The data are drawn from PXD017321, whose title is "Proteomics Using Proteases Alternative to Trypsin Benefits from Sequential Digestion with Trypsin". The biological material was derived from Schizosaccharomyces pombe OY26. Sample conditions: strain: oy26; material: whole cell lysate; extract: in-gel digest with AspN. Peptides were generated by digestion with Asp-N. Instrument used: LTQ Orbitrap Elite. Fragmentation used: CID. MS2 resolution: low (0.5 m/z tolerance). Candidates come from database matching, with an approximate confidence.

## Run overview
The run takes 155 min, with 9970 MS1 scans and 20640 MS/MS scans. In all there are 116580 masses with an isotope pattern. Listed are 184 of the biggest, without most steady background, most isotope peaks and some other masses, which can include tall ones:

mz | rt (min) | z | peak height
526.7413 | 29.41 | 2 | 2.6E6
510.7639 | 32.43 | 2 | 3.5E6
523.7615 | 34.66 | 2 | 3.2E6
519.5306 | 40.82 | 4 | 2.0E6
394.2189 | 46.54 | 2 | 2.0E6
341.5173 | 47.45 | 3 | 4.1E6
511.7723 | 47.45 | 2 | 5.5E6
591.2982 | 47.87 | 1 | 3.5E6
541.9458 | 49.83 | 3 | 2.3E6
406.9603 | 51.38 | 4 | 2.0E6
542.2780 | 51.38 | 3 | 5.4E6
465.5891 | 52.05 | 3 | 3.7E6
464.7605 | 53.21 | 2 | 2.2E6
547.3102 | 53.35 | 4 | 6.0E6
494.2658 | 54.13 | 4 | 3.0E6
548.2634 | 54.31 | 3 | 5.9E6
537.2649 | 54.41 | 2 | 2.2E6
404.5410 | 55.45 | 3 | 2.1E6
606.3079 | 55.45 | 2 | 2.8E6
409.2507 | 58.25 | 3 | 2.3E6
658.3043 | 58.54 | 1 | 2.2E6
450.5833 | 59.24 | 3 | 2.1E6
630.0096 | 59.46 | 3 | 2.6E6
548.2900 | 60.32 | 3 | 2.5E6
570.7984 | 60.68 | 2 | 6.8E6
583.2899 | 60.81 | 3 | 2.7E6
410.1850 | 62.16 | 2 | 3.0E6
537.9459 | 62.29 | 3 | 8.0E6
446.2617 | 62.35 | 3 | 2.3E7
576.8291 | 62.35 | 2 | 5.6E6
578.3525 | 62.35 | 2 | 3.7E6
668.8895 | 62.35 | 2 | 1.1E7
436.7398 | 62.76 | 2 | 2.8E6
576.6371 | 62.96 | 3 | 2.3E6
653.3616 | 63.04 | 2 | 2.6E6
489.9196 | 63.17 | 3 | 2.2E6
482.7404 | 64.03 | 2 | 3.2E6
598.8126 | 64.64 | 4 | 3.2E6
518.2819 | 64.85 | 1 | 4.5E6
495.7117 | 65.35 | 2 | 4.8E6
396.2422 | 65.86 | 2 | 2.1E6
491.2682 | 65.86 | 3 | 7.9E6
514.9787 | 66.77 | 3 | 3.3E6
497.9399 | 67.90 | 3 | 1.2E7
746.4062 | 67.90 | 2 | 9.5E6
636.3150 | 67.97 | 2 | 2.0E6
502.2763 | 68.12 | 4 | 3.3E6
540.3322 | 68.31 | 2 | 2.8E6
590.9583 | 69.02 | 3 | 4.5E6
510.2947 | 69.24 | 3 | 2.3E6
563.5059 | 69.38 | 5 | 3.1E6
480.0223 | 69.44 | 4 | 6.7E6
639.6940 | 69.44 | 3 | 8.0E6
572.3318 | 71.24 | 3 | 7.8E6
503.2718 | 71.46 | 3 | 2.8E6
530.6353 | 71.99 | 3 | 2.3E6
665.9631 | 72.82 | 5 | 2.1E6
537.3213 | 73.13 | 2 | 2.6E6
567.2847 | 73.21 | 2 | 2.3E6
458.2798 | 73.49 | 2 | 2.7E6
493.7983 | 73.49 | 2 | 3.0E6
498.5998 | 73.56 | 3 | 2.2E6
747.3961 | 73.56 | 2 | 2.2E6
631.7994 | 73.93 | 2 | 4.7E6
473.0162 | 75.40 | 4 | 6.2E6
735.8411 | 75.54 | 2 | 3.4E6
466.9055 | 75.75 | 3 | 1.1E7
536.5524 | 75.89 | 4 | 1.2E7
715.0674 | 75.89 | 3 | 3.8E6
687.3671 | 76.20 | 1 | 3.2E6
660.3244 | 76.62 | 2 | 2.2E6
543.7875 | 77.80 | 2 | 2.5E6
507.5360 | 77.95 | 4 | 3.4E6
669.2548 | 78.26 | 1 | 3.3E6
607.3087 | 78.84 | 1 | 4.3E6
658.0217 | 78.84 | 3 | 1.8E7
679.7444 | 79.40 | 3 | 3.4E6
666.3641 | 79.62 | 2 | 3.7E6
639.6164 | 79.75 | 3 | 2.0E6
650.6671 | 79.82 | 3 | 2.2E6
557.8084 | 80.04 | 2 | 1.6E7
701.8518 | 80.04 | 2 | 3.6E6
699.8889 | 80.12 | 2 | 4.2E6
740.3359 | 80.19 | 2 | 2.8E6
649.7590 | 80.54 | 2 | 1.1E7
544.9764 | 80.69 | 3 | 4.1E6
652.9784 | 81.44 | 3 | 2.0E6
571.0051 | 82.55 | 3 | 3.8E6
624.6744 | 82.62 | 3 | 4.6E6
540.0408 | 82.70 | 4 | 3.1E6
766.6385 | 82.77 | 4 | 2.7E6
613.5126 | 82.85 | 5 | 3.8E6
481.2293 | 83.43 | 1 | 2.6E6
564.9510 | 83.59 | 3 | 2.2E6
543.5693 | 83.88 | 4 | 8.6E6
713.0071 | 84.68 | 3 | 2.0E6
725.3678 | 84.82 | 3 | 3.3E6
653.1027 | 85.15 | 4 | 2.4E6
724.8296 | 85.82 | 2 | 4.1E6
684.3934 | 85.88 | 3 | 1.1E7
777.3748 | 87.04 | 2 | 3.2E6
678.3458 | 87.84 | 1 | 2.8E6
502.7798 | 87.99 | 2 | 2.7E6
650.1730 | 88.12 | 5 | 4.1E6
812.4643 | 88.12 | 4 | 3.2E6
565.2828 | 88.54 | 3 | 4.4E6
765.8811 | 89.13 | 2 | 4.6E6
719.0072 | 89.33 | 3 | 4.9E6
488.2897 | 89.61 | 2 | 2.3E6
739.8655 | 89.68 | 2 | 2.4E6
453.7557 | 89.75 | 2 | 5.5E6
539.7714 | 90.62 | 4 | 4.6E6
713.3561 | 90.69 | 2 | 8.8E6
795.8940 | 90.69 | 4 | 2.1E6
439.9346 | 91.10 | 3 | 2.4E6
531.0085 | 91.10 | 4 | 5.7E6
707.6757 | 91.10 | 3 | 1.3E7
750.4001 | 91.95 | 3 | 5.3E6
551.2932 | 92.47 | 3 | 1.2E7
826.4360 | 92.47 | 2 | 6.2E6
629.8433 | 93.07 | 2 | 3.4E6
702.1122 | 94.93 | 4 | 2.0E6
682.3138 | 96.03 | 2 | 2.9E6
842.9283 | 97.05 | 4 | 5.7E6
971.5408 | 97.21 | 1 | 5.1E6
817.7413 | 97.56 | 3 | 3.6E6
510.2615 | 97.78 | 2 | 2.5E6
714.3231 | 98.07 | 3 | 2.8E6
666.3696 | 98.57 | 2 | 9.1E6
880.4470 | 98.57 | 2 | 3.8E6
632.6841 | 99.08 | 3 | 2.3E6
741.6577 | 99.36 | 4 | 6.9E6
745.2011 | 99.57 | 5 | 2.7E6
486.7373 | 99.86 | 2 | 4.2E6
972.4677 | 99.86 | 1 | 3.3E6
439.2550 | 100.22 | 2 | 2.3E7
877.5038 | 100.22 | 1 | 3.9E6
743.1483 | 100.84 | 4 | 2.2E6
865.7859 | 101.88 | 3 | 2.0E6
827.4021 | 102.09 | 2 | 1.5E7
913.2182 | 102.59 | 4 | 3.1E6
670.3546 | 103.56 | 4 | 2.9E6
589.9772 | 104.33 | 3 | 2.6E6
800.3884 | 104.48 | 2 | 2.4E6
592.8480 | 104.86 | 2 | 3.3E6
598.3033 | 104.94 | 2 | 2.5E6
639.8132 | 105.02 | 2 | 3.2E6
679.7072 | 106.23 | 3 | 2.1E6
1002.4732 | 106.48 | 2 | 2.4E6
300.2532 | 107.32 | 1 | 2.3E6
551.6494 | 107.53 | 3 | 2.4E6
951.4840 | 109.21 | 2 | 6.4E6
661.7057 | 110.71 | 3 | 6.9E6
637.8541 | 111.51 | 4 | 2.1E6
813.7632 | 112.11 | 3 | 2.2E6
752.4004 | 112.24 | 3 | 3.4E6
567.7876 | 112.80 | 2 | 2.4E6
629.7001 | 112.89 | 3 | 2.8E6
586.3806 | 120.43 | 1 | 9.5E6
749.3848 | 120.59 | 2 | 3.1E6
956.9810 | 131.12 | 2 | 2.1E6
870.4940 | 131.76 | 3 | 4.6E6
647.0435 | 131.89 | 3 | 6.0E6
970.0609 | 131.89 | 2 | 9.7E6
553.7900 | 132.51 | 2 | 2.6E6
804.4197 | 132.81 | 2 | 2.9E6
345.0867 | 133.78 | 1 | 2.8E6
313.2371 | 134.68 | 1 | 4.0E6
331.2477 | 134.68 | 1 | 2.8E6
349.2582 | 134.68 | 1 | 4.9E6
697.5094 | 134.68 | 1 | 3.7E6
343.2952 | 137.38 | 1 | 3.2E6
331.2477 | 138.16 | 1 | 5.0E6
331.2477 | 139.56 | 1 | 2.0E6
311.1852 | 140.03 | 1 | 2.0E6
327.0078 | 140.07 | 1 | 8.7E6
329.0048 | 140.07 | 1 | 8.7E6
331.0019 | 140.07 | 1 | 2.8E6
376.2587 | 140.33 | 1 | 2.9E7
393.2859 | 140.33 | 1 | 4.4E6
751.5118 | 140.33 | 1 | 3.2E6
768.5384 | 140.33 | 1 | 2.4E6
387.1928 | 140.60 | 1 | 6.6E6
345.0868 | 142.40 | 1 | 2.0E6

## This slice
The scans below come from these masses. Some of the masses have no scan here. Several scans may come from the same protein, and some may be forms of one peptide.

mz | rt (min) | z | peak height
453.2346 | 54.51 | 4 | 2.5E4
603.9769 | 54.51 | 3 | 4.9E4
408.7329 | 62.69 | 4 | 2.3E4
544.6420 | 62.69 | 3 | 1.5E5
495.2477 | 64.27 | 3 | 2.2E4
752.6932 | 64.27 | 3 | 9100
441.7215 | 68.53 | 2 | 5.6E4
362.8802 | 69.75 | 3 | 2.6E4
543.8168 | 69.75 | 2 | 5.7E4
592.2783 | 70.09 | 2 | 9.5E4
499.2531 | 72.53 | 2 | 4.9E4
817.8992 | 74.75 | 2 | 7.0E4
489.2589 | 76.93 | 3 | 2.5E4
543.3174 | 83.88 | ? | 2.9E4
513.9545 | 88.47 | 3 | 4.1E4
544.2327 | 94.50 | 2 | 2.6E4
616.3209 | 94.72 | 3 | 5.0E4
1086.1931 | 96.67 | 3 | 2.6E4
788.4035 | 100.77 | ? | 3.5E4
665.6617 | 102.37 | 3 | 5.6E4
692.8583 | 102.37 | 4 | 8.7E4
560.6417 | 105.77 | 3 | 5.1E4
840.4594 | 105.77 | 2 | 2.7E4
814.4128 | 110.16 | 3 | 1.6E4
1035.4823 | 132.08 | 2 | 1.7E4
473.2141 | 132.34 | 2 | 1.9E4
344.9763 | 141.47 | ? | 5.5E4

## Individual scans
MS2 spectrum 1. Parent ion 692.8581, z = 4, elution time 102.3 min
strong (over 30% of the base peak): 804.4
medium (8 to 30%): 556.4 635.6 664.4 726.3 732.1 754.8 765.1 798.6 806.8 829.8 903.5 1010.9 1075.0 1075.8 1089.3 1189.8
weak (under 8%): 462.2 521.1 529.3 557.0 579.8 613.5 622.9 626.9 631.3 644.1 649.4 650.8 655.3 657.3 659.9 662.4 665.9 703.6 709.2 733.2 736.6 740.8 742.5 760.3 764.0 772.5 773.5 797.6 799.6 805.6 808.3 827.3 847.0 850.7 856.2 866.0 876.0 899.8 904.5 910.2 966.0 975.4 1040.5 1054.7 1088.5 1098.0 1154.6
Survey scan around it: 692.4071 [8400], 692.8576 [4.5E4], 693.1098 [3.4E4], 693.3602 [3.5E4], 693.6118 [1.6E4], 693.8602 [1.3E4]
Fragment annotation: y4 at 462.2, y6 +SI at 662.4, y8 +LQ at 903.5, y10^2+ +AH at 556.4, y14^2+ at 806.8, y21^3+ at 804.4, b13^2+ at 765.1, b14^2+ +E at 829.8, b19^3+ at 732.1, b21^2+ +IA at 1189.8, y19-NH3^2+ or y19-H2O^2+ at 1075.0, y8 isotope at 904.5
Peptide call: DDKPFRVLSVEEIEAHLQSIAEKD 99%
From: Probable proteasome subunit alpha type-1 (SPBC646.16, O94517)

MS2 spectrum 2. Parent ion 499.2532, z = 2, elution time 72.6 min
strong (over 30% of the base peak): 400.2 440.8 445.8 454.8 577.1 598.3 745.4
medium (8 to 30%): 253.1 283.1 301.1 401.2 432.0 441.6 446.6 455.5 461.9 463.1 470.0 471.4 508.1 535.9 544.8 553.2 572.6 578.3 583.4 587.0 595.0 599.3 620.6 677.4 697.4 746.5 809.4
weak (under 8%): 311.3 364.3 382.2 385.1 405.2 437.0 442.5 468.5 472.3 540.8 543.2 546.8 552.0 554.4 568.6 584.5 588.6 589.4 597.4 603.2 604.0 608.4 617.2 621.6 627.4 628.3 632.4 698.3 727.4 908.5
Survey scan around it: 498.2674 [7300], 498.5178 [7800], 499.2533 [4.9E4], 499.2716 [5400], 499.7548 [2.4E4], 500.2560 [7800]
Fragment annotation: y2 +YA at 253.1, y5 +PTF at 598.3, y6 +V at 697.4, b3 +DGK at 301.1, b7 at 745.4, b8 +Y at 908.5, b8^2+ at 454.8, b3-H2O at 283.1, b7-H2O at 727.4, y3 or b4 at 400.2, y5 isotope at 599.3, y6 isotope at 698.3, b7 isotope at 746.5
Peptide call: DGKVPTFYA 99%
From: Probable NAD-specific glutamate dehydrogenase (gdh2, Q9USN5)

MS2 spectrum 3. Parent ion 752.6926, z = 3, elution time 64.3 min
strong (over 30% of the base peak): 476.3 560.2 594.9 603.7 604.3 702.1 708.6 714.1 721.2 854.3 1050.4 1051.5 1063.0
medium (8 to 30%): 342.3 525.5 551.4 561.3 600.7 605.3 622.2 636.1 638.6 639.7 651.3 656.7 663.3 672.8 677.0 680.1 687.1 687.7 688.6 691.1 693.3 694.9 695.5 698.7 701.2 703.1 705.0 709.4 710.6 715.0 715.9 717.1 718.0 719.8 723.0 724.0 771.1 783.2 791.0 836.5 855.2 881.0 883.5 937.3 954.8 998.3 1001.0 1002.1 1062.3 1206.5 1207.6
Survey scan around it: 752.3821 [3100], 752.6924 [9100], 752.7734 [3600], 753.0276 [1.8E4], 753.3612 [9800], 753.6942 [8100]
Fragment annotation: y6 at 721.2, y8 +SE at 937.3, y11 +PTA at 1206.5, y11^2+ at 603.7, y13^2+ +PV at 702.1, b8 at 854.3, b9^2+ +P at 476.3, b10 +V at 1050.4, b17^2+ at 883.5, b19^2+ +TK at 998.3, b8 isotope at 855.2, y11 isotope at 1207.6
Peptide call: DNHTTTAIPVPTASETETKEN 90%
From: Negative cofactor 2 complex subunit beta (ncb2, O14348)

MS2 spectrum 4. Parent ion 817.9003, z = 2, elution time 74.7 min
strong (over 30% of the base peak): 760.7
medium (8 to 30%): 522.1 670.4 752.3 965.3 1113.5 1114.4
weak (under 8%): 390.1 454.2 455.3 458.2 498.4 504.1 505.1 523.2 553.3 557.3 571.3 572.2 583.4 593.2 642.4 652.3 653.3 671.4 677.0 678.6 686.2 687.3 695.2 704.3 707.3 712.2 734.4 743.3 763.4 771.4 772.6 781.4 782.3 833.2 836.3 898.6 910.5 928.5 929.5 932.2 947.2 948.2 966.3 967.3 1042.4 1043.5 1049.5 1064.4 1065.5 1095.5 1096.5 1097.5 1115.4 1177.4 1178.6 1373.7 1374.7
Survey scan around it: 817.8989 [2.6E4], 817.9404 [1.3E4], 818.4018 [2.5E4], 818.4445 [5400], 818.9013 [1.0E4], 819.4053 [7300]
Fragment annotation: y4 at 522.1, y5 +A at 593.2, y6 +N at 707.3, y7 +E at 836.3, y8 +E at 965.3, y9 +V at 1064.4, y13^2+ at 760.7, b4 at 458.2, b5 +L at 571.3, b6 +V at 670.4, b8 +EE at 928.5, b9 +N at 1042.4, b10 +A at 1113.5, b12^2+ +PY at 687.3, y4-NH3 at 505.1, y8-NH3 at 948.2, b6-H2O at 652.3, b7-H2O at 781.4, b10-NH3 at 1096.5, a6 at 642.4, y4 isotope at 523.2, b5 isotope at 572.2, b6 isotope at 671.4, b8 isotope at 929.5, y8 isotope at 966.3, b9 isotope at 1043.5, y9 isotope at 1065.5, b10-NH3 isotope at 1097.5, b10 isotope at 1114.4
Peptide call: DTKILVEENAPYEN 99%
From: 1,3-beta-glucan synthase component bgs4 (bgs4, O74475)

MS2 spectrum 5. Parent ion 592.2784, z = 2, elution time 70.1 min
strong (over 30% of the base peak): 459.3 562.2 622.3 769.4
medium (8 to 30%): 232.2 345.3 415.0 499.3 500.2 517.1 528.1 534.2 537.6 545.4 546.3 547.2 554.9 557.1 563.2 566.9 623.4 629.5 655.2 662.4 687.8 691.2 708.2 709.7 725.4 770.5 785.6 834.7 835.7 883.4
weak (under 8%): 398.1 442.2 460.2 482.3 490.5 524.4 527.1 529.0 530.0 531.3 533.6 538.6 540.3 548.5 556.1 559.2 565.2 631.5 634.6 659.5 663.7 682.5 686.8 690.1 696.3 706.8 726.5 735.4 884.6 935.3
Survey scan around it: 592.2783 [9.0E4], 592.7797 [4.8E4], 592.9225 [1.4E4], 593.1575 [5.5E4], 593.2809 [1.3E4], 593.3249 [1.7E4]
Fragment annotation: y2 +RG at 232.2, y3 +L at 345.3, y4 +N at 459.3, y5 +Y at 622.3, y6 +F at 769.4, y7 +N at 883.4, y8^2+ +N at 499.3, b4 at 415.0, b5 +F at 562.2, b9^2+ at 554.9, b4-NH3 at 398.1, b6-NH3 at 708.2, b8-NH3 at 935.3, a5 at 534.2, y4 isotope at 460.2, b5 isotope at 563.2, y5 isotope at 623.4, y6 isotope at 770.5, y7 isotope at 884.6
Peptide call: DANNFYNLRG 99%
From: 1,3-beta-glucan synthase component bgs4 (bgs4, O74475)

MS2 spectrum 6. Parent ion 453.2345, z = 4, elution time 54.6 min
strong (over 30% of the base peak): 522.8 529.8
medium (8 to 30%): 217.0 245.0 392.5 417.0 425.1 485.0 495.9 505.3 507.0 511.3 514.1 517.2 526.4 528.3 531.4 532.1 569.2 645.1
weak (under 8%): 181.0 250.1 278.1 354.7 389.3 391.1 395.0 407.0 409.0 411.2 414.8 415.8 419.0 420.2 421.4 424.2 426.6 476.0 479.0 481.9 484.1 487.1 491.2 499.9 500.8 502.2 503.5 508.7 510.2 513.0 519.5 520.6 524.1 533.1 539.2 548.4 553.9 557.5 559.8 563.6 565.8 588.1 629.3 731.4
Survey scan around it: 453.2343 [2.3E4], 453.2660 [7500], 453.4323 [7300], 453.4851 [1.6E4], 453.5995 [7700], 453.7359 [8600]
Fragment annotation: y3 +KNK at 389.3, y8^2+ at 495.9, y9^2+ +A at 531.4, y10^3+ +L at 392.5, y11^2+ +N at 645.1, y12^3+ +Y at 485.0, y13^3+ +N at 522.8, b2 +DE at 245.0, a2 at 217.0
Peptide call: DENYNLAKTQMLKNK 99%
From: Probable NAD-specific glutamate dehydrogenase (gdh2, Q9USN5)

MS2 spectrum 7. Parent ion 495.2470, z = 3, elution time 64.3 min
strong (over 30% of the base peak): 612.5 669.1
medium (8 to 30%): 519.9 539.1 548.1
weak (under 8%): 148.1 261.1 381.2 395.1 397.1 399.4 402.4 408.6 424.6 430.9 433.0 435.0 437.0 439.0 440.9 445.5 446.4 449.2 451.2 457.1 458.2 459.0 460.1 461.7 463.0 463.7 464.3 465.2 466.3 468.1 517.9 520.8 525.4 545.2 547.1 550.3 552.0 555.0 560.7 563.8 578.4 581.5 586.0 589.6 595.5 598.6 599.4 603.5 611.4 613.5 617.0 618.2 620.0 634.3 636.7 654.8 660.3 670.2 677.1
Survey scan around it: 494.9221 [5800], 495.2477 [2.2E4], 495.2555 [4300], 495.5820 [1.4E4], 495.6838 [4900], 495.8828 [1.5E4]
Fragment annotation: y1 +E at 148.1, y2 +L at 261.1, b9^2+ at 539.1, b10^2+ +F at 612.5, b11^2+ +L at 669.1
Peptide call: DPNHQSQRLFLE 55% or ATIM(+15.99)RMADGLFLE 40%
The evidence is split between these peptides.
From: Hsp90 co-chaperone Cdc37 (cdc37, O94740), if the peptide is right

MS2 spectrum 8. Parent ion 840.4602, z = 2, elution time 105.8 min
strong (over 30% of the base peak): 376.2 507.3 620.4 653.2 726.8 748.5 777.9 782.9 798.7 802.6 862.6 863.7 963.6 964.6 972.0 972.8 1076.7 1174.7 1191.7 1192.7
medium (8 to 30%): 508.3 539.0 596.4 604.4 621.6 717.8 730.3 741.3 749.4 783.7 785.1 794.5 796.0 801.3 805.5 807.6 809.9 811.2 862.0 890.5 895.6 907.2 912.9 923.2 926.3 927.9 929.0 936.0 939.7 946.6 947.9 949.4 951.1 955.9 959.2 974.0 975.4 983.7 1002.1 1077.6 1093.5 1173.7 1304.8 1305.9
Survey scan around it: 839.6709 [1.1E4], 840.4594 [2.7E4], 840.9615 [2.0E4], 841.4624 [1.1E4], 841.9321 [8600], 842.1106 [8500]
Fragment annotation: y4 at 507.3, y5 +L at 620.4, y6 +K at 748.5, y7 +N at 862.6, y8 +T at 963.6, y9 +L at 1076.7, y9^2+ at 539.0, y10 +D at 1191.7, y10^2+ at 596.4, y11 +I at 1304.8, y11^2+ at 653.2, y12^2+ +F at 726.8, y13^2+ +I at 782.9, b3 +DIF at 376.2, b5 +ID at 604.4, b10 at 1173.7, y8-NH3 at 946.6, y4 isotope at 508.3, y5 isotope at 621.6, y6 isotope at 749.4, y7 isotope at 863.7, y8 isotope at 964.6, y9 isotope at 1077.6, y10 isotope at 1192.7, y11 isotope at 1305.9
Peptide call: DIFIDLTNKLGFQR 99%
From: 1,3-beta-glucan synthase component bgs4 (bgs4, O74475)

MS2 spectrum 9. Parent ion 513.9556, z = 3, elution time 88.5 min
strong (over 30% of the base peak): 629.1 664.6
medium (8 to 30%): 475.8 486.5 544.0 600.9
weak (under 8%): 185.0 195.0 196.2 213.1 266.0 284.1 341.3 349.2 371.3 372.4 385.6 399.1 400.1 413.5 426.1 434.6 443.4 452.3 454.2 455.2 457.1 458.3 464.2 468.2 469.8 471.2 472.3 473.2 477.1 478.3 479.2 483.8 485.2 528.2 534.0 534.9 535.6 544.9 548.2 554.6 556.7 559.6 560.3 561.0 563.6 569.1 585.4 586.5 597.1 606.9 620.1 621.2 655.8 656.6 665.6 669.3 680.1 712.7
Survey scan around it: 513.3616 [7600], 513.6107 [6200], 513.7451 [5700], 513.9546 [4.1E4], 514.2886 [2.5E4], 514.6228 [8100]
Fragment annotation: y4 at 472.3, y5 +L at 585.4, y8^2+ +RTE at 486.5, y9^2+ +D at 544.0, y11^2+ +GL at 629.1, y12^2+ +A at 664.6, y13^3+ +P at 475.8, b2 +DP at 213.1, b3 +A at 284.1, b5 +GL at 454.2, b3-H2O at 266.0, y4 isotope at 473.2, y5 isotope at 586.5
Peptide call: DPAGLDRTELLRLA 99%
From: Probable NAD-specific glutamate dehydrogenase (gdh2, Q9USN5)

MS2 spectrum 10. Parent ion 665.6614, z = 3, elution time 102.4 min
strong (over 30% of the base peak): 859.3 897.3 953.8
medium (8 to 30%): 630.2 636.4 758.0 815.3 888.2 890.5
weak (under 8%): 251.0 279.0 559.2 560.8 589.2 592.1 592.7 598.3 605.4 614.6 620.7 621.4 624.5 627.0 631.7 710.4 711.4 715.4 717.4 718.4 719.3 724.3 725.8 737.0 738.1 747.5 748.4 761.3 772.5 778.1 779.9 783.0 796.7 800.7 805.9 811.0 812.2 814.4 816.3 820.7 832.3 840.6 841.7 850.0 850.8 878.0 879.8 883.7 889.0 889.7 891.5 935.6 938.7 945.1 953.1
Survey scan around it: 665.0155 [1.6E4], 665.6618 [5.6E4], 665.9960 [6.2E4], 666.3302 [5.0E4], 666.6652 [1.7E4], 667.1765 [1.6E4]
Fragment annotation: y14^2+ at 815.3, y15^2+ +S at 859.3, b2 +DY at 279.0, b15^2+ at 897.3, b16^2+ +L at 953.8, b16^3+ at 636.4, b15-H2O^2+ at 888.2, b16-H2O^3+ at 630.2
Peptide call: DYSSSEEFLKEHLNILA 90%
From: Hsp90 co-chaperone Cdc37 (cdc37, O94740)

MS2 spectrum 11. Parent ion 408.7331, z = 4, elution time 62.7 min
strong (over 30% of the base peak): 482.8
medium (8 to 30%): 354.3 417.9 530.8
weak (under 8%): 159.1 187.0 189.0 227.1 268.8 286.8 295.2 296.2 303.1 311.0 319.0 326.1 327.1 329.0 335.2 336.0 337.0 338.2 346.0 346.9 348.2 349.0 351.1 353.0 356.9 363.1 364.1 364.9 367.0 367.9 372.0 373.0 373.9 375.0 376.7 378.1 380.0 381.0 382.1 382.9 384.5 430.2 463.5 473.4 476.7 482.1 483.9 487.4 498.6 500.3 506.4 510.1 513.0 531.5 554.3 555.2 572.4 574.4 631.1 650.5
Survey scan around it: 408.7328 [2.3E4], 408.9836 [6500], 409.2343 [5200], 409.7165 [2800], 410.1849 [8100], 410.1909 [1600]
Fragment annotation: y7^2+ at 417.9, y9^2+ +PE at 530.8, y10^2+ +S at 574.4, b6 at 572.4, b6-H2O at 554.3, a2 at 159.1, y9^3+ or b4-H2O at 354.3, y8^2+ or y13^3+ at 482.8
Peptide call: DAGKLSPEGYRVLVK 99%
From: Probable NAD-specific glutamate dehydrogenase (gdh2, Q9USN5)

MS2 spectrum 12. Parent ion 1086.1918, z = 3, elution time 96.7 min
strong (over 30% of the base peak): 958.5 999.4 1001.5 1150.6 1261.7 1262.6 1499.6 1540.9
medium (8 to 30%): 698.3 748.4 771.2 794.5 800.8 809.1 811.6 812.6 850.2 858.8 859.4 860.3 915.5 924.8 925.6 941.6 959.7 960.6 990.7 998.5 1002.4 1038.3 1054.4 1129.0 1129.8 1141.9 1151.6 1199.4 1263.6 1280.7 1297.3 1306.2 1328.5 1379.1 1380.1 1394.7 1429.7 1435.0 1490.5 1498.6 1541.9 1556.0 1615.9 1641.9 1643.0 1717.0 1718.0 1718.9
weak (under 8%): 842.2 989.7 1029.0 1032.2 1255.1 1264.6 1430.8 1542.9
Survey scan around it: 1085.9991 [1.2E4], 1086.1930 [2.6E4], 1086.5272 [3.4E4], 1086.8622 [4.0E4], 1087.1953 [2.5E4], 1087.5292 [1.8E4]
Fragment annotation: y6 at 748.4, y8 +PL at 958.5, y13 at 1540.9, y13^2+ at 771.2, y14 +T at 1641.9, y17^2+ +PAW at 998.5, y19^2+ +PY at 1129.0, y22^2+ +NRE at 1328.5, y23^2+ +T at 1379.1, b9 at 1001.5, b11 +PY at 1261.7, b13 +PA at 1429.7, b14 +W at 1615.9, b15 +T at 1717.0, b18^2+ +PEN at 1029.0, b22^2+ at 1255.1, b7-H2O at 698.3, b15-H2O^2+ at 850.2, y8 isotope at 959.7, b9 isotope at 1002.4, b11 isotope at 1262.6, b13 isotope at 1430.8, y13 isotope at 1541.9, b15 isotope at 1718.0
Peptide call: DSANLTNREPYPAWTPENELPLTKEEIE 90%
From: 1,3-beta-glucan synthase component bgs4 (bgs4, O74475)

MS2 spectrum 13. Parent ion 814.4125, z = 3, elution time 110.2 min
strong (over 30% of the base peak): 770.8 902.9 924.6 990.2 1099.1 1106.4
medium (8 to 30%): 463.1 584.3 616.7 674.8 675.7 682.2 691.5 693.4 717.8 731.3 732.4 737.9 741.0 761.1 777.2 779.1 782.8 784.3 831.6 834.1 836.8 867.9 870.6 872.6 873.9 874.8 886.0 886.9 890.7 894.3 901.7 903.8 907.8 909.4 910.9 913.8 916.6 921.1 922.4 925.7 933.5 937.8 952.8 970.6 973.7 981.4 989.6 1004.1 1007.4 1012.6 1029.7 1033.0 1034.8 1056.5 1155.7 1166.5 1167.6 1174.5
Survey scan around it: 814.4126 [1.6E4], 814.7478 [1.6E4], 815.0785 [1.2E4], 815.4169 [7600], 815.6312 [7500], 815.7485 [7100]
Fragment annotation: y9 at 1056.5, b4 at 463.1, b7 +PC(+57.02)G at 777.2, b8 +G at 834.1, b13^2+ at 693.4, b17^2+ at 921.1, b18^2+ +V at 970.6, b19^2+ +E at 1034.8, b20^2+ +Q at 1099.1, b21^2+ +L at 1155.7, y5-NH3 at 584.3, y18^2+ or b9 at 990.2
Peptide call: DTFVPC(+57.02)GGRPNAININNVEQLI 90%
From: Probable NAD-specific glutamate dehydrogenase (gdh2, Q9USN5)

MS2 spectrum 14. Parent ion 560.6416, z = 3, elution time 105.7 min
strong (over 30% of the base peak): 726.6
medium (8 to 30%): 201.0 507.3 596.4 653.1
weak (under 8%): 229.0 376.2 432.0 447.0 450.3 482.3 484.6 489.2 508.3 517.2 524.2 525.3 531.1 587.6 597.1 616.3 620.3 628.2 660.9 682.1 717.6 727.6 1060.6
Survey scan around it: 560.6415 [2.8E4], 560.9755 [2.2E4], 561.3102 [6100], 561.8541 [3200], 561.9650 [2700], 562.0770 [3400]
Same neutral mass as scan 8, at another charge and at about the same time. Recurring here: scan 8's b3, y4, y5, y10^2+, y11^2+ and y12^2+.
Fragment annotation: y3 +FQR at 450.3, y4 +G at 507.3, y5 +L at 620.3, y10^2+ at 596.4, y11^2+ +I at 653.1, y12^2+ +F at 726.6, y12^3+ at 484.6, b2 +DI at 229.0, b3 +F at 376.2, b9 at 1060.6, b9^2+ at 531.1, b11^2+ +LG at 616.3, y12-H2O^2+ at 717.6, a2 at 201.0, y4 isotope at 508.3
Peptide call: DIFIDLTNKLGFQR 99%
From: 1,3-beta-glucan synthase component bgs4 (bgs4, O74475)

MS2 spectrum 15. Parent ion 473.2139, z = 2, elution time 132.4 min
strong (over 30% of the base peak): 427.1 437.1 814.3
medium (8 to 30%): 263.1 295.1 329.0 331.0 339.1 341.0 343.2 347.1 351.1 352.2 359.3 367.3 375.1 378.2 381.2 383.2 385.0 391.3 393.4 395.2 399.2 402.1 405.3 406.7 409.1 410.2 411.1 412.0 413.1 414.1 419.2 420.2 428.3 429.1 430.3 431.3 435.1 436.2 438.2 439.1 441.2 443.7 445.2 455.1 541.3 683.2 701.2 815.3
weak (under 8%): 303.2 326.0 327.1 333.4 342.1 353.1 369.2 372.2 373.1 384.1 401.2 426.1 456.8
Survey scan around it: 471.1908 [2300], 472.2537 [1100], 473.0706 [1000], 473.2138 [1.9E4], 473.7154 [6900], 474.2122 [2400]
Fragment annotation: y3 +C(+57.02)LL at 405.3, b2 +DF at 263.1, b3 +F at 410.2, b4 +M at 541.3, b5 +C(+57.02) at 701.2, b6 +L at 814.3, y5 or b5-H2O at 683.2, b6 isotope at 815.3
Peptide call: DFFMC(+57.02)LL 90%
From: 1,3-beta-glucan synthase component bgs4 (bgs4, O74475)

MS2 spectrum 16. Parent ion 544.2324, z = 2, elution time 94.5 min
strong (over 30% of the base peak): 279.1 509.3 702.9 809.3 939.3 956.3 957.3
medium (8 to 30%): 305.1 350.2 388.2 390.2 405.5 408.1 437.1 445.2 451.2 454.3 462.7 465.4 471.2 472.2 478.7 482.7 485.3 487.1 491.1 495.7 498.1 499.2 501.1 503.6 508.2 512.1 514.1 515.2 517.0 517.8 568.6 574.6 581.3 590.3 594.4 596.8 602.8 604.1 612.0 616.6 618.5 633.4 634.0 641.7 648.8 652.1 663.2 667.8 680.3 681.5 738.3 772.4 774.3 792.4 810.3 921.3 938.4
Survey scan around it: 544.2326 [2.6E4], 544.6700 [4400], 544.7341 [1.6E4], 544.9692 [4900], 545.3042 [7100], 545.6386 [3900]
Fragment annotation: y2 +FL at 279.1, y3 +E at 408.1, y6 +SNE at 738.3, b3 +DAY at 350.2, b4 +S at 437.1, b6 +NE at 680.3, b7 +E at 809.3, b8 +F at 956.3, y3-H2O at 390.2, b6-NH3 at 663.2, b8-H2O at 938.4, b7 isotope at 810.3, b8 isotope at 957.3
Peptide call: DAYSNEEFL 98%
From: 1,3-beta-glucan synthase component bgs4 (bgs4, O74475)

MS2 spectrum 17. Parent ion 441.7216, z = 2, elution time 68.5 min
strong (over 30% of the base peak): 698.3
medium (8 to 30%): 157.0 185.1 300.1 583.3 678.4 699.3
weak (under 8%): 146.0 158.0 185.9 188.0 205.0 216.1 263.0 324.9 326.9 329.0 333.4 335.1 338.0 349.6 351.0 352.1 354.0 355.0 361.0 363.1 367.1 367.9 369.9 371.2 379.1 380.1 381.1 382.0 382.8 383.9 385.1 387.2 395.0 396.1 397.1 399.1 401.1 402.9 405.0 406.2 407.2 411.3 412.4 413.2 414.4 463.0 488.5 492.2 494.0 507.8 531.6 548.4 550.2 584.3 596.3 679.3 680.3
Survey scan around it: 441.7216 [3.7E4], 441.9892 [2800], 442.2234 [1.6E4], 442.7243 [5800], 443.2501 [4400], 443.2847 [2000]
Fragment annotation: y1 +W at 205.0, y4 +YSK at 583.3, y5 +D at 698.3, b2 +AI at 185.1, b3 +D at 300.1, b5 +YS at 550.2, b6 +K at 678.4, y1-NH3 at 188.0, a2 at 157.0, y4 isotope at 584.3, b6 isotope at 679.3, y5 isotope at 699.3
Peptide call: AIDYSKW 99%
From: Hsp90 co-chaperone Cdc37 (cdc37, O94740)

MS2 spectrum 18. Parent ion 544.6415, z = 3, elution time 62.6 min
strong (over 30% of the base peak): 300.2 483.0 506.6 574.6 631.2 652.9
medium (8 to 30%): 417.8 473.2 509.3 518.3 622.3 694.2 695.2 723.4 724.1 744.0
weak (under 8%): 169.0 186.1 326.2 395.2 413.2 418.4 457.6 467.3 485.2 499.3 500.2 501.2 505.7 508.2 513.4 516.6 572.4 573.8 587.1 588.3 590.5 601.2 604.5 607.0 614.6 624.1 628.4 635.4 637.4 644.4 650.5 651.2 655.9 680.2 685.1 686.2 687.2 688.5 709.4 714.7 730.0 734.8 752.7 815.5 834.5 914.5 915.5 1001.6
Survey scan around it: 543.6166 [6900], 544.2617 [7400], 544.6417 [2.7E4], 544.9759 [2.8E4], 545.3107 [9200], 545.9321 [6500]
Same neutral mass as scan 11, at another charge and at about the same time. Shared peaks include that scan's b6, y7^2+ and y10^2+.
Fragment annotation: y5 at 614.6, y7 +GY at 834.5, y7^2+ at 417.8, y10^2+ +SPE at 574.6, y11^2+ +L at 631.2, y13^2+ +GK at 723.4, y14^3+ +A at 506.6, b5 at 485.2, b6 +S at 572.4, b12^2+ at 637.4, b13^2+ +L at 694.2, y8-H2O^2+ at 473.2, b2-H2O at 169.0, b5-H2O at 467.3, y11-H2O^2+ or y11-NH3^2+ at 622.3
Peptide call: DAGKLSPEGYRVLVK 99%
From: Probable NAD-specific glutamate dehydrogenase (gdh2, Q9USN5)

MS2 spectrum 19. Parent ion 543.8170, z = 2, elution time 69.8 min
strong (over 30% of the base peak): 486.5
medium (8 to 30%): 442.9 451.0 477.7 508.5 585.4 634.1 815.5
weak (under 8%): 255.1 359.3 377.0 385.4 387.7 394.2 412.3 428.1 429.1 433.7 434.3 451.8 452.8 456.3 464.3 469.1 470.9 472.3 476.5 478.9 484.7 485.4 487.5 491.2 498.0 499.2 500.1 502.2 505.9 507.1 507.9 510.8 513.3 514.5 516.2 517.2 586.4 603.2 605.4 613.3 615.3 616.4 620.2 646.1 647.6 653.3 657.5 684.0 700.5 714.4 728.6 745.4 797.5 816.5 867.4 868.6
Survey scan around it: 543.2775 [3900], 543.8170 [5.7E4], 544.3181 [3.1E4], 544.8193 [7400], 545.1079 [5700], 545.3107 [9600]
Relative to scan 9, the neutral mass is about 453.23 Da lighter. The peaks in common include that scan's y4, y5 and y8^2+.
Fragment annotation: y3 +RLA at 359.3, y4 +L at 472.3, y5 +L at 585.4, y6 +E at 714.4, y7 +T at 815.5, y8^2+ +R at 486.5, b4 at 502.2, b5 +L at 615.3, b7^2+ +LR at 442.9, y7-H2O at 797.5, b2-NH3 at 255.1, b7-NH3 at 867.4, y5 isotope at 586.4, b5 isotope at 616.4, y7 isotope at 816.5, b7-NH3 isotope at 868.6
Peptide call: DRTELLRLA 99%
From: Probable NAD-specific glutamate dehydrogenase (gdh2, Q9USN5)

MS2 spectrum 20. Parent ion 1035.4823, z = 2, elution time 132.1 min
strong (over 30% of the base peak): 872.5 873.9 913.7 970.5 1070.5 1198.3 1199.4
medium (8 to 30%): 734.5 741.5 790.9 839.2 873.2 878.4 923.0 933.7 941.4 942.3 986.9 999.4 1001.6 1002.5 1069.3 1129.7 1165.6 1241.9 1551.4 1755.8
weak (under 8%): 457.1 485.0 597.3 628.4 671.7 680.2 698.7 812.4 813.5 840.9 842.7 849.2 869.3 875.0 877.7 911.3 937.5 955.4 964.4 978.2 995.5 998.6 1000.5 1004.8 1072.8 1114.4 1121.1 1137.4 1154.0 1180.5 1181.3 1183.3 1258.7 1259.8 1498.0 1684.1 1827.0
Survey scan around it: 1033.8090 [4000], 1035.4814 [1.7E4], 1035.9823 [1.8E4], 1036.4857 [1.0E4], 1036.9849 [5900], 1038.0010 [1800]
Fragment annotation: y8 at 872.5, y9 +E at 1001.6, y11 +GA at 1129.7, y12 +E at 1258.7, b4 at 457.1, b7 +PEE at 812.4, b8 +E at 941.4, b9 +G at 998.6, b10 +A at 1069.3, b11 +E at 1198.3, b11-H2O at 1180.5, b8 isotope at 942.3, y9 isotope at 1002.5, y12 isotope at 1259.8
Peptide call: DEDPPEEEGAEPQLFAALI 90%
From: 1,3-beta-glucan synthase component bgs4 (bgs4, O74475)

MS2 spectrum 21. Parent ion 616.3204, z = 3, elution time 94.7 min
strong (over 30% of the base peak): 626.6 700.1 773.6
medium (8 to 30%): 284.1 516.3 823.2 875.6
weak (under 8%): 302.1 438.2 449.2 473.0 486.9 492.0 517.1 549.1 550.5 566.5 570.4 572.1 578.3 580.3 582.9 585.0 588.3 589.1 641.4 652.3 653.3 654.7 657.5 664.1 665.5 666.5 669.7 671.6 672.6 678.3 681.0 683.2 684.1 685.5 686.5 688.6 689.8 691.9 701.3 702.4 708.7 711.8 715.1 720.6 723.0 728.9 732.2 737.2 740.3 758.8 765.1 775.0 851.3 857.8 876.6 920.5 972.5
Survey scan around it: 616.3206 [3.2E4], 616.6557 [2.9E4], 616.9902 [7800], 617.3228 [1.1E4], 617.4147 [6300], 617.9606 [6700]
Fragment annotation: y6 at 665.5, y8 +PI at 875.6, y11^2+ +GYR at 626.6, y12^2+ +F at 700.1, y13^2+ +F at 773.6, y14^2+ +V at 823.2, b3 +DSV at 302.1, b4 +F at 449.2, b8 at 972.5, b3-H2O or y5^2+ at 284.1, y9^2+ or y13^3+ at 516.3, y8 isotope at 876.6
Peptide call: DSVFFGYRPIVFSGKQ 99%
From: Probable NAD-specific glutamate dehydrogenase (gdh2, Q9USN5)

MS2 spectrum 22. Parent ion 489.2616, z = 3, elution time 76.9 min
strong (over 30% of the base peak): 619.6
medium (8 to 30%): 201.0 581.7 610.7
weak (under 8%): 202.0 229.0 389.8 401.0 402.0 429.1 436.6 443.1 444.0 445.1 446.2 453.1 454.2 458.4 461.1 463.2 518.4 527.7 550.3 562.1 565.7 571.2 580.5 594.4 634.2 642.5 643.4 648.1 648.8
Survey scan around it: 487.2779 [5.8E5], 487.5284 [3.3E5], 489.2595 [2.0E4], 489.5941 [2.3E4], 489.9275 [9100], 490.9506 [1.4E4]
Fragment annotation: y4 at 550.3, y9^2+ at 562.1, y10^2+ +D at 619.6, b2 +DI at 229.0, a2 at 201.0, y10-H2O^2+ or y10-NH3^2+ at 610.7
Peptide call: DIDSSERIRLVY 80% or something else 20%
From: Uncharacterized protein C691.05c (pi030, O13621), if the peptide is right

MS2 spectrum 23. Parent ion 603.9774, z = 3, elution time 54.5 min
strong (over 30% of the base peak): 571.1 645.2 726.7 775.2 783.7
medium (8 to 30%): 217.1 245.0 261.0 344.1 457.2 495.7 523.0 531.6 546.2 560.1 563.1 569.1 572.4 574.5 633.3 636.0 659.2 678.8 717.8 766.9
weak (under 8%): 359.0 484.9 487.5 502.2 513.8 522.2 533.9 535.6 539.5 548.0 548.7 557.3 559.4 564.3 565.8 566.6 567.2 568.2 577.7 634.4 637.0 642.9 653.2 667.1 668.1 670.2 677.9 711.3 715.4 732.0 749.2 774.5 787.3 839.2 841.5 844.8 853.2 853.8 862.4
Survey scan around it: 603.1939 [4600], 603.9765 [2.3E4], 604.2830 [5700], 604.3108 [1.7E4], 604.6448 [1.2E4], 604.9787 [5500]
Same neutral mass as scan 6, in a different charge state and at about the same time. Shared peaks include scan 6's b2, y8^2+, y9^2+ and y11^2+.
Fragment annotation: y2 +NK at 261.0, y4 +LK at 502.2, y5 +M at 633.3, y7 +TQ at 862.4, y8^2+ +K at 495.7, y9^2+ +A at 531.6, y11^2+ +NL at 645.2, y12^2+ +Y at 726.7, y13^2+ +N at 783.7, b2 +DE at 245.0, b3 +N at 359.0, b6 +YNL at 749.2, b12^2+ at 711.3, b13^2+ +K at 775.2, a2 at 217.1, b5 or y11-H2O^2+ at 636.0, y5 isotope at 634.4
Peptide call: DENYNLAKTQMLKNK 99%
From: Probable NAD-specific glutamate dehydrogenase (gdh2, Q9USN5)

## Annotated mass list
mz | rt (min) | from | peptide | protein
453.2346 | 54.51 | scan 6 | DENYNLAKTQMLKNK | gdh2
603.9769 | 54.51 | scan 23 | DENYNLAKTQMLKNK | gdh2
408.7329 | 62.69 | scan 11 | DAGKLSPEGYRVLVK | gdh2
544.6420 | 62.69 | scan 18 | DAGKLSPEGYRVLVK | gdh2
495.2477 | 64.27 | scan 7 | DPNHQSQRLFLE (uncertain) | cdc37, if the peptide is right
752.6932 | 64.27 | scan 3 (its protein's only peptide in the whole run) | DNHTTTAIPVPTASETETKEN | ncb2 (rests on one peptide)
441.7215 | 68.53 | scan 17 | AIDYSKW | cdc37
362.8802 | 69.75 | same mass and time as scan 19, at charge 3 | DRTELLRLA | gdh2
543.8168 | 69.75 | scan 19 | DRTELLRLA | gdh2
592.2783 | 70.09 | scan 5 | DANNFYNLRG | bgs4
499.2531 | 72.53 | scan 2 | DGKVPTFYA | gdh2
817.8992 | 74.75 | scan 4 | DTKILVEENAPYEN | bgs4
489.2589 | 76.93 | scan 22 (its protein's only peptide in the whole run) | DIDSSERIRLVY (uncertain) | pi030, if the peptide is right (rests on one peptide)
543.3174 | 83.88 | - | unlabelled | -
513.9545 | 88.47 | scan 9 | DPAGLDRTELLRLA | gdh2
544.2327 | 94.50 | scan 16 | DAYSNEEFL | bgs4
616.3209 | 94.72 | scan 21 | DSVFFGYRPIVFSGKQ | gdh2
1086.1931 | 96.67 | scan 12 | DSANLTNREPYPAWTPENELPLTKEEIE | bgs4
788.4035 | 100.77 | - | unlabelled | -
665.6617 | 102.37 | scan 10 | DYSSSEEFLKEHLNILA | cdc37
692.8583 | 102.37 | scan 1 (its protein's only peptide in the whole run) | DDKPFRVLSVEEIEAHLQSIAEKD | SPBC646.16 (rests on one peptide)
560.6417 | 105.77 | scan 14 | DIFIDLTNKLGFQR | bgs4
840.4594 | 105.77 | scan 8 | DIFIDLTNKLGFQR | bgs4
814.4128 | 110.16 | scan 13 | DTFVPC(+57.02)GGRPNAININNVEQLI | gdh2
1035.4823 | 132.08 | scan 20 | DEDPPEEEGAEPQLFAALI | bgs4
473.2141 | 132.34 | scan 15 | DFFMC(+57.02)LL | bgs4
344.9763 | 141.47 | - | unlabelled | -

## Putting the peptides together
- Scans 2, 6, 9, 11, 13, 18, 19, 21 and 23: 7 peptides of Probable NAD-specific glutamate dehydrogenase (gdh2, Q9USN5). These scans cover residues 87-102, 632-646, 808-821, 831-845, 874-895 and 966-974 of its 1106 residues.
- Scans 4, 5, 8, 12, 14, 15, 16 and 20: 7 peptides of 1,3-beta-glucan synthase component bgs4 (bgs4, O74475). These scans cover residues 41-49, 119-128, 183-224, 232-238, 954-967 and 1097-1115 of its 1955 residues.
- Scans 10 and 17: 2 peptides of Hsp90 co-chaperone Cdc37 (cdc37, O94740). These scans cover residues 2-8 and 260-276 of its 466 residues. Scan 7 may belong here too.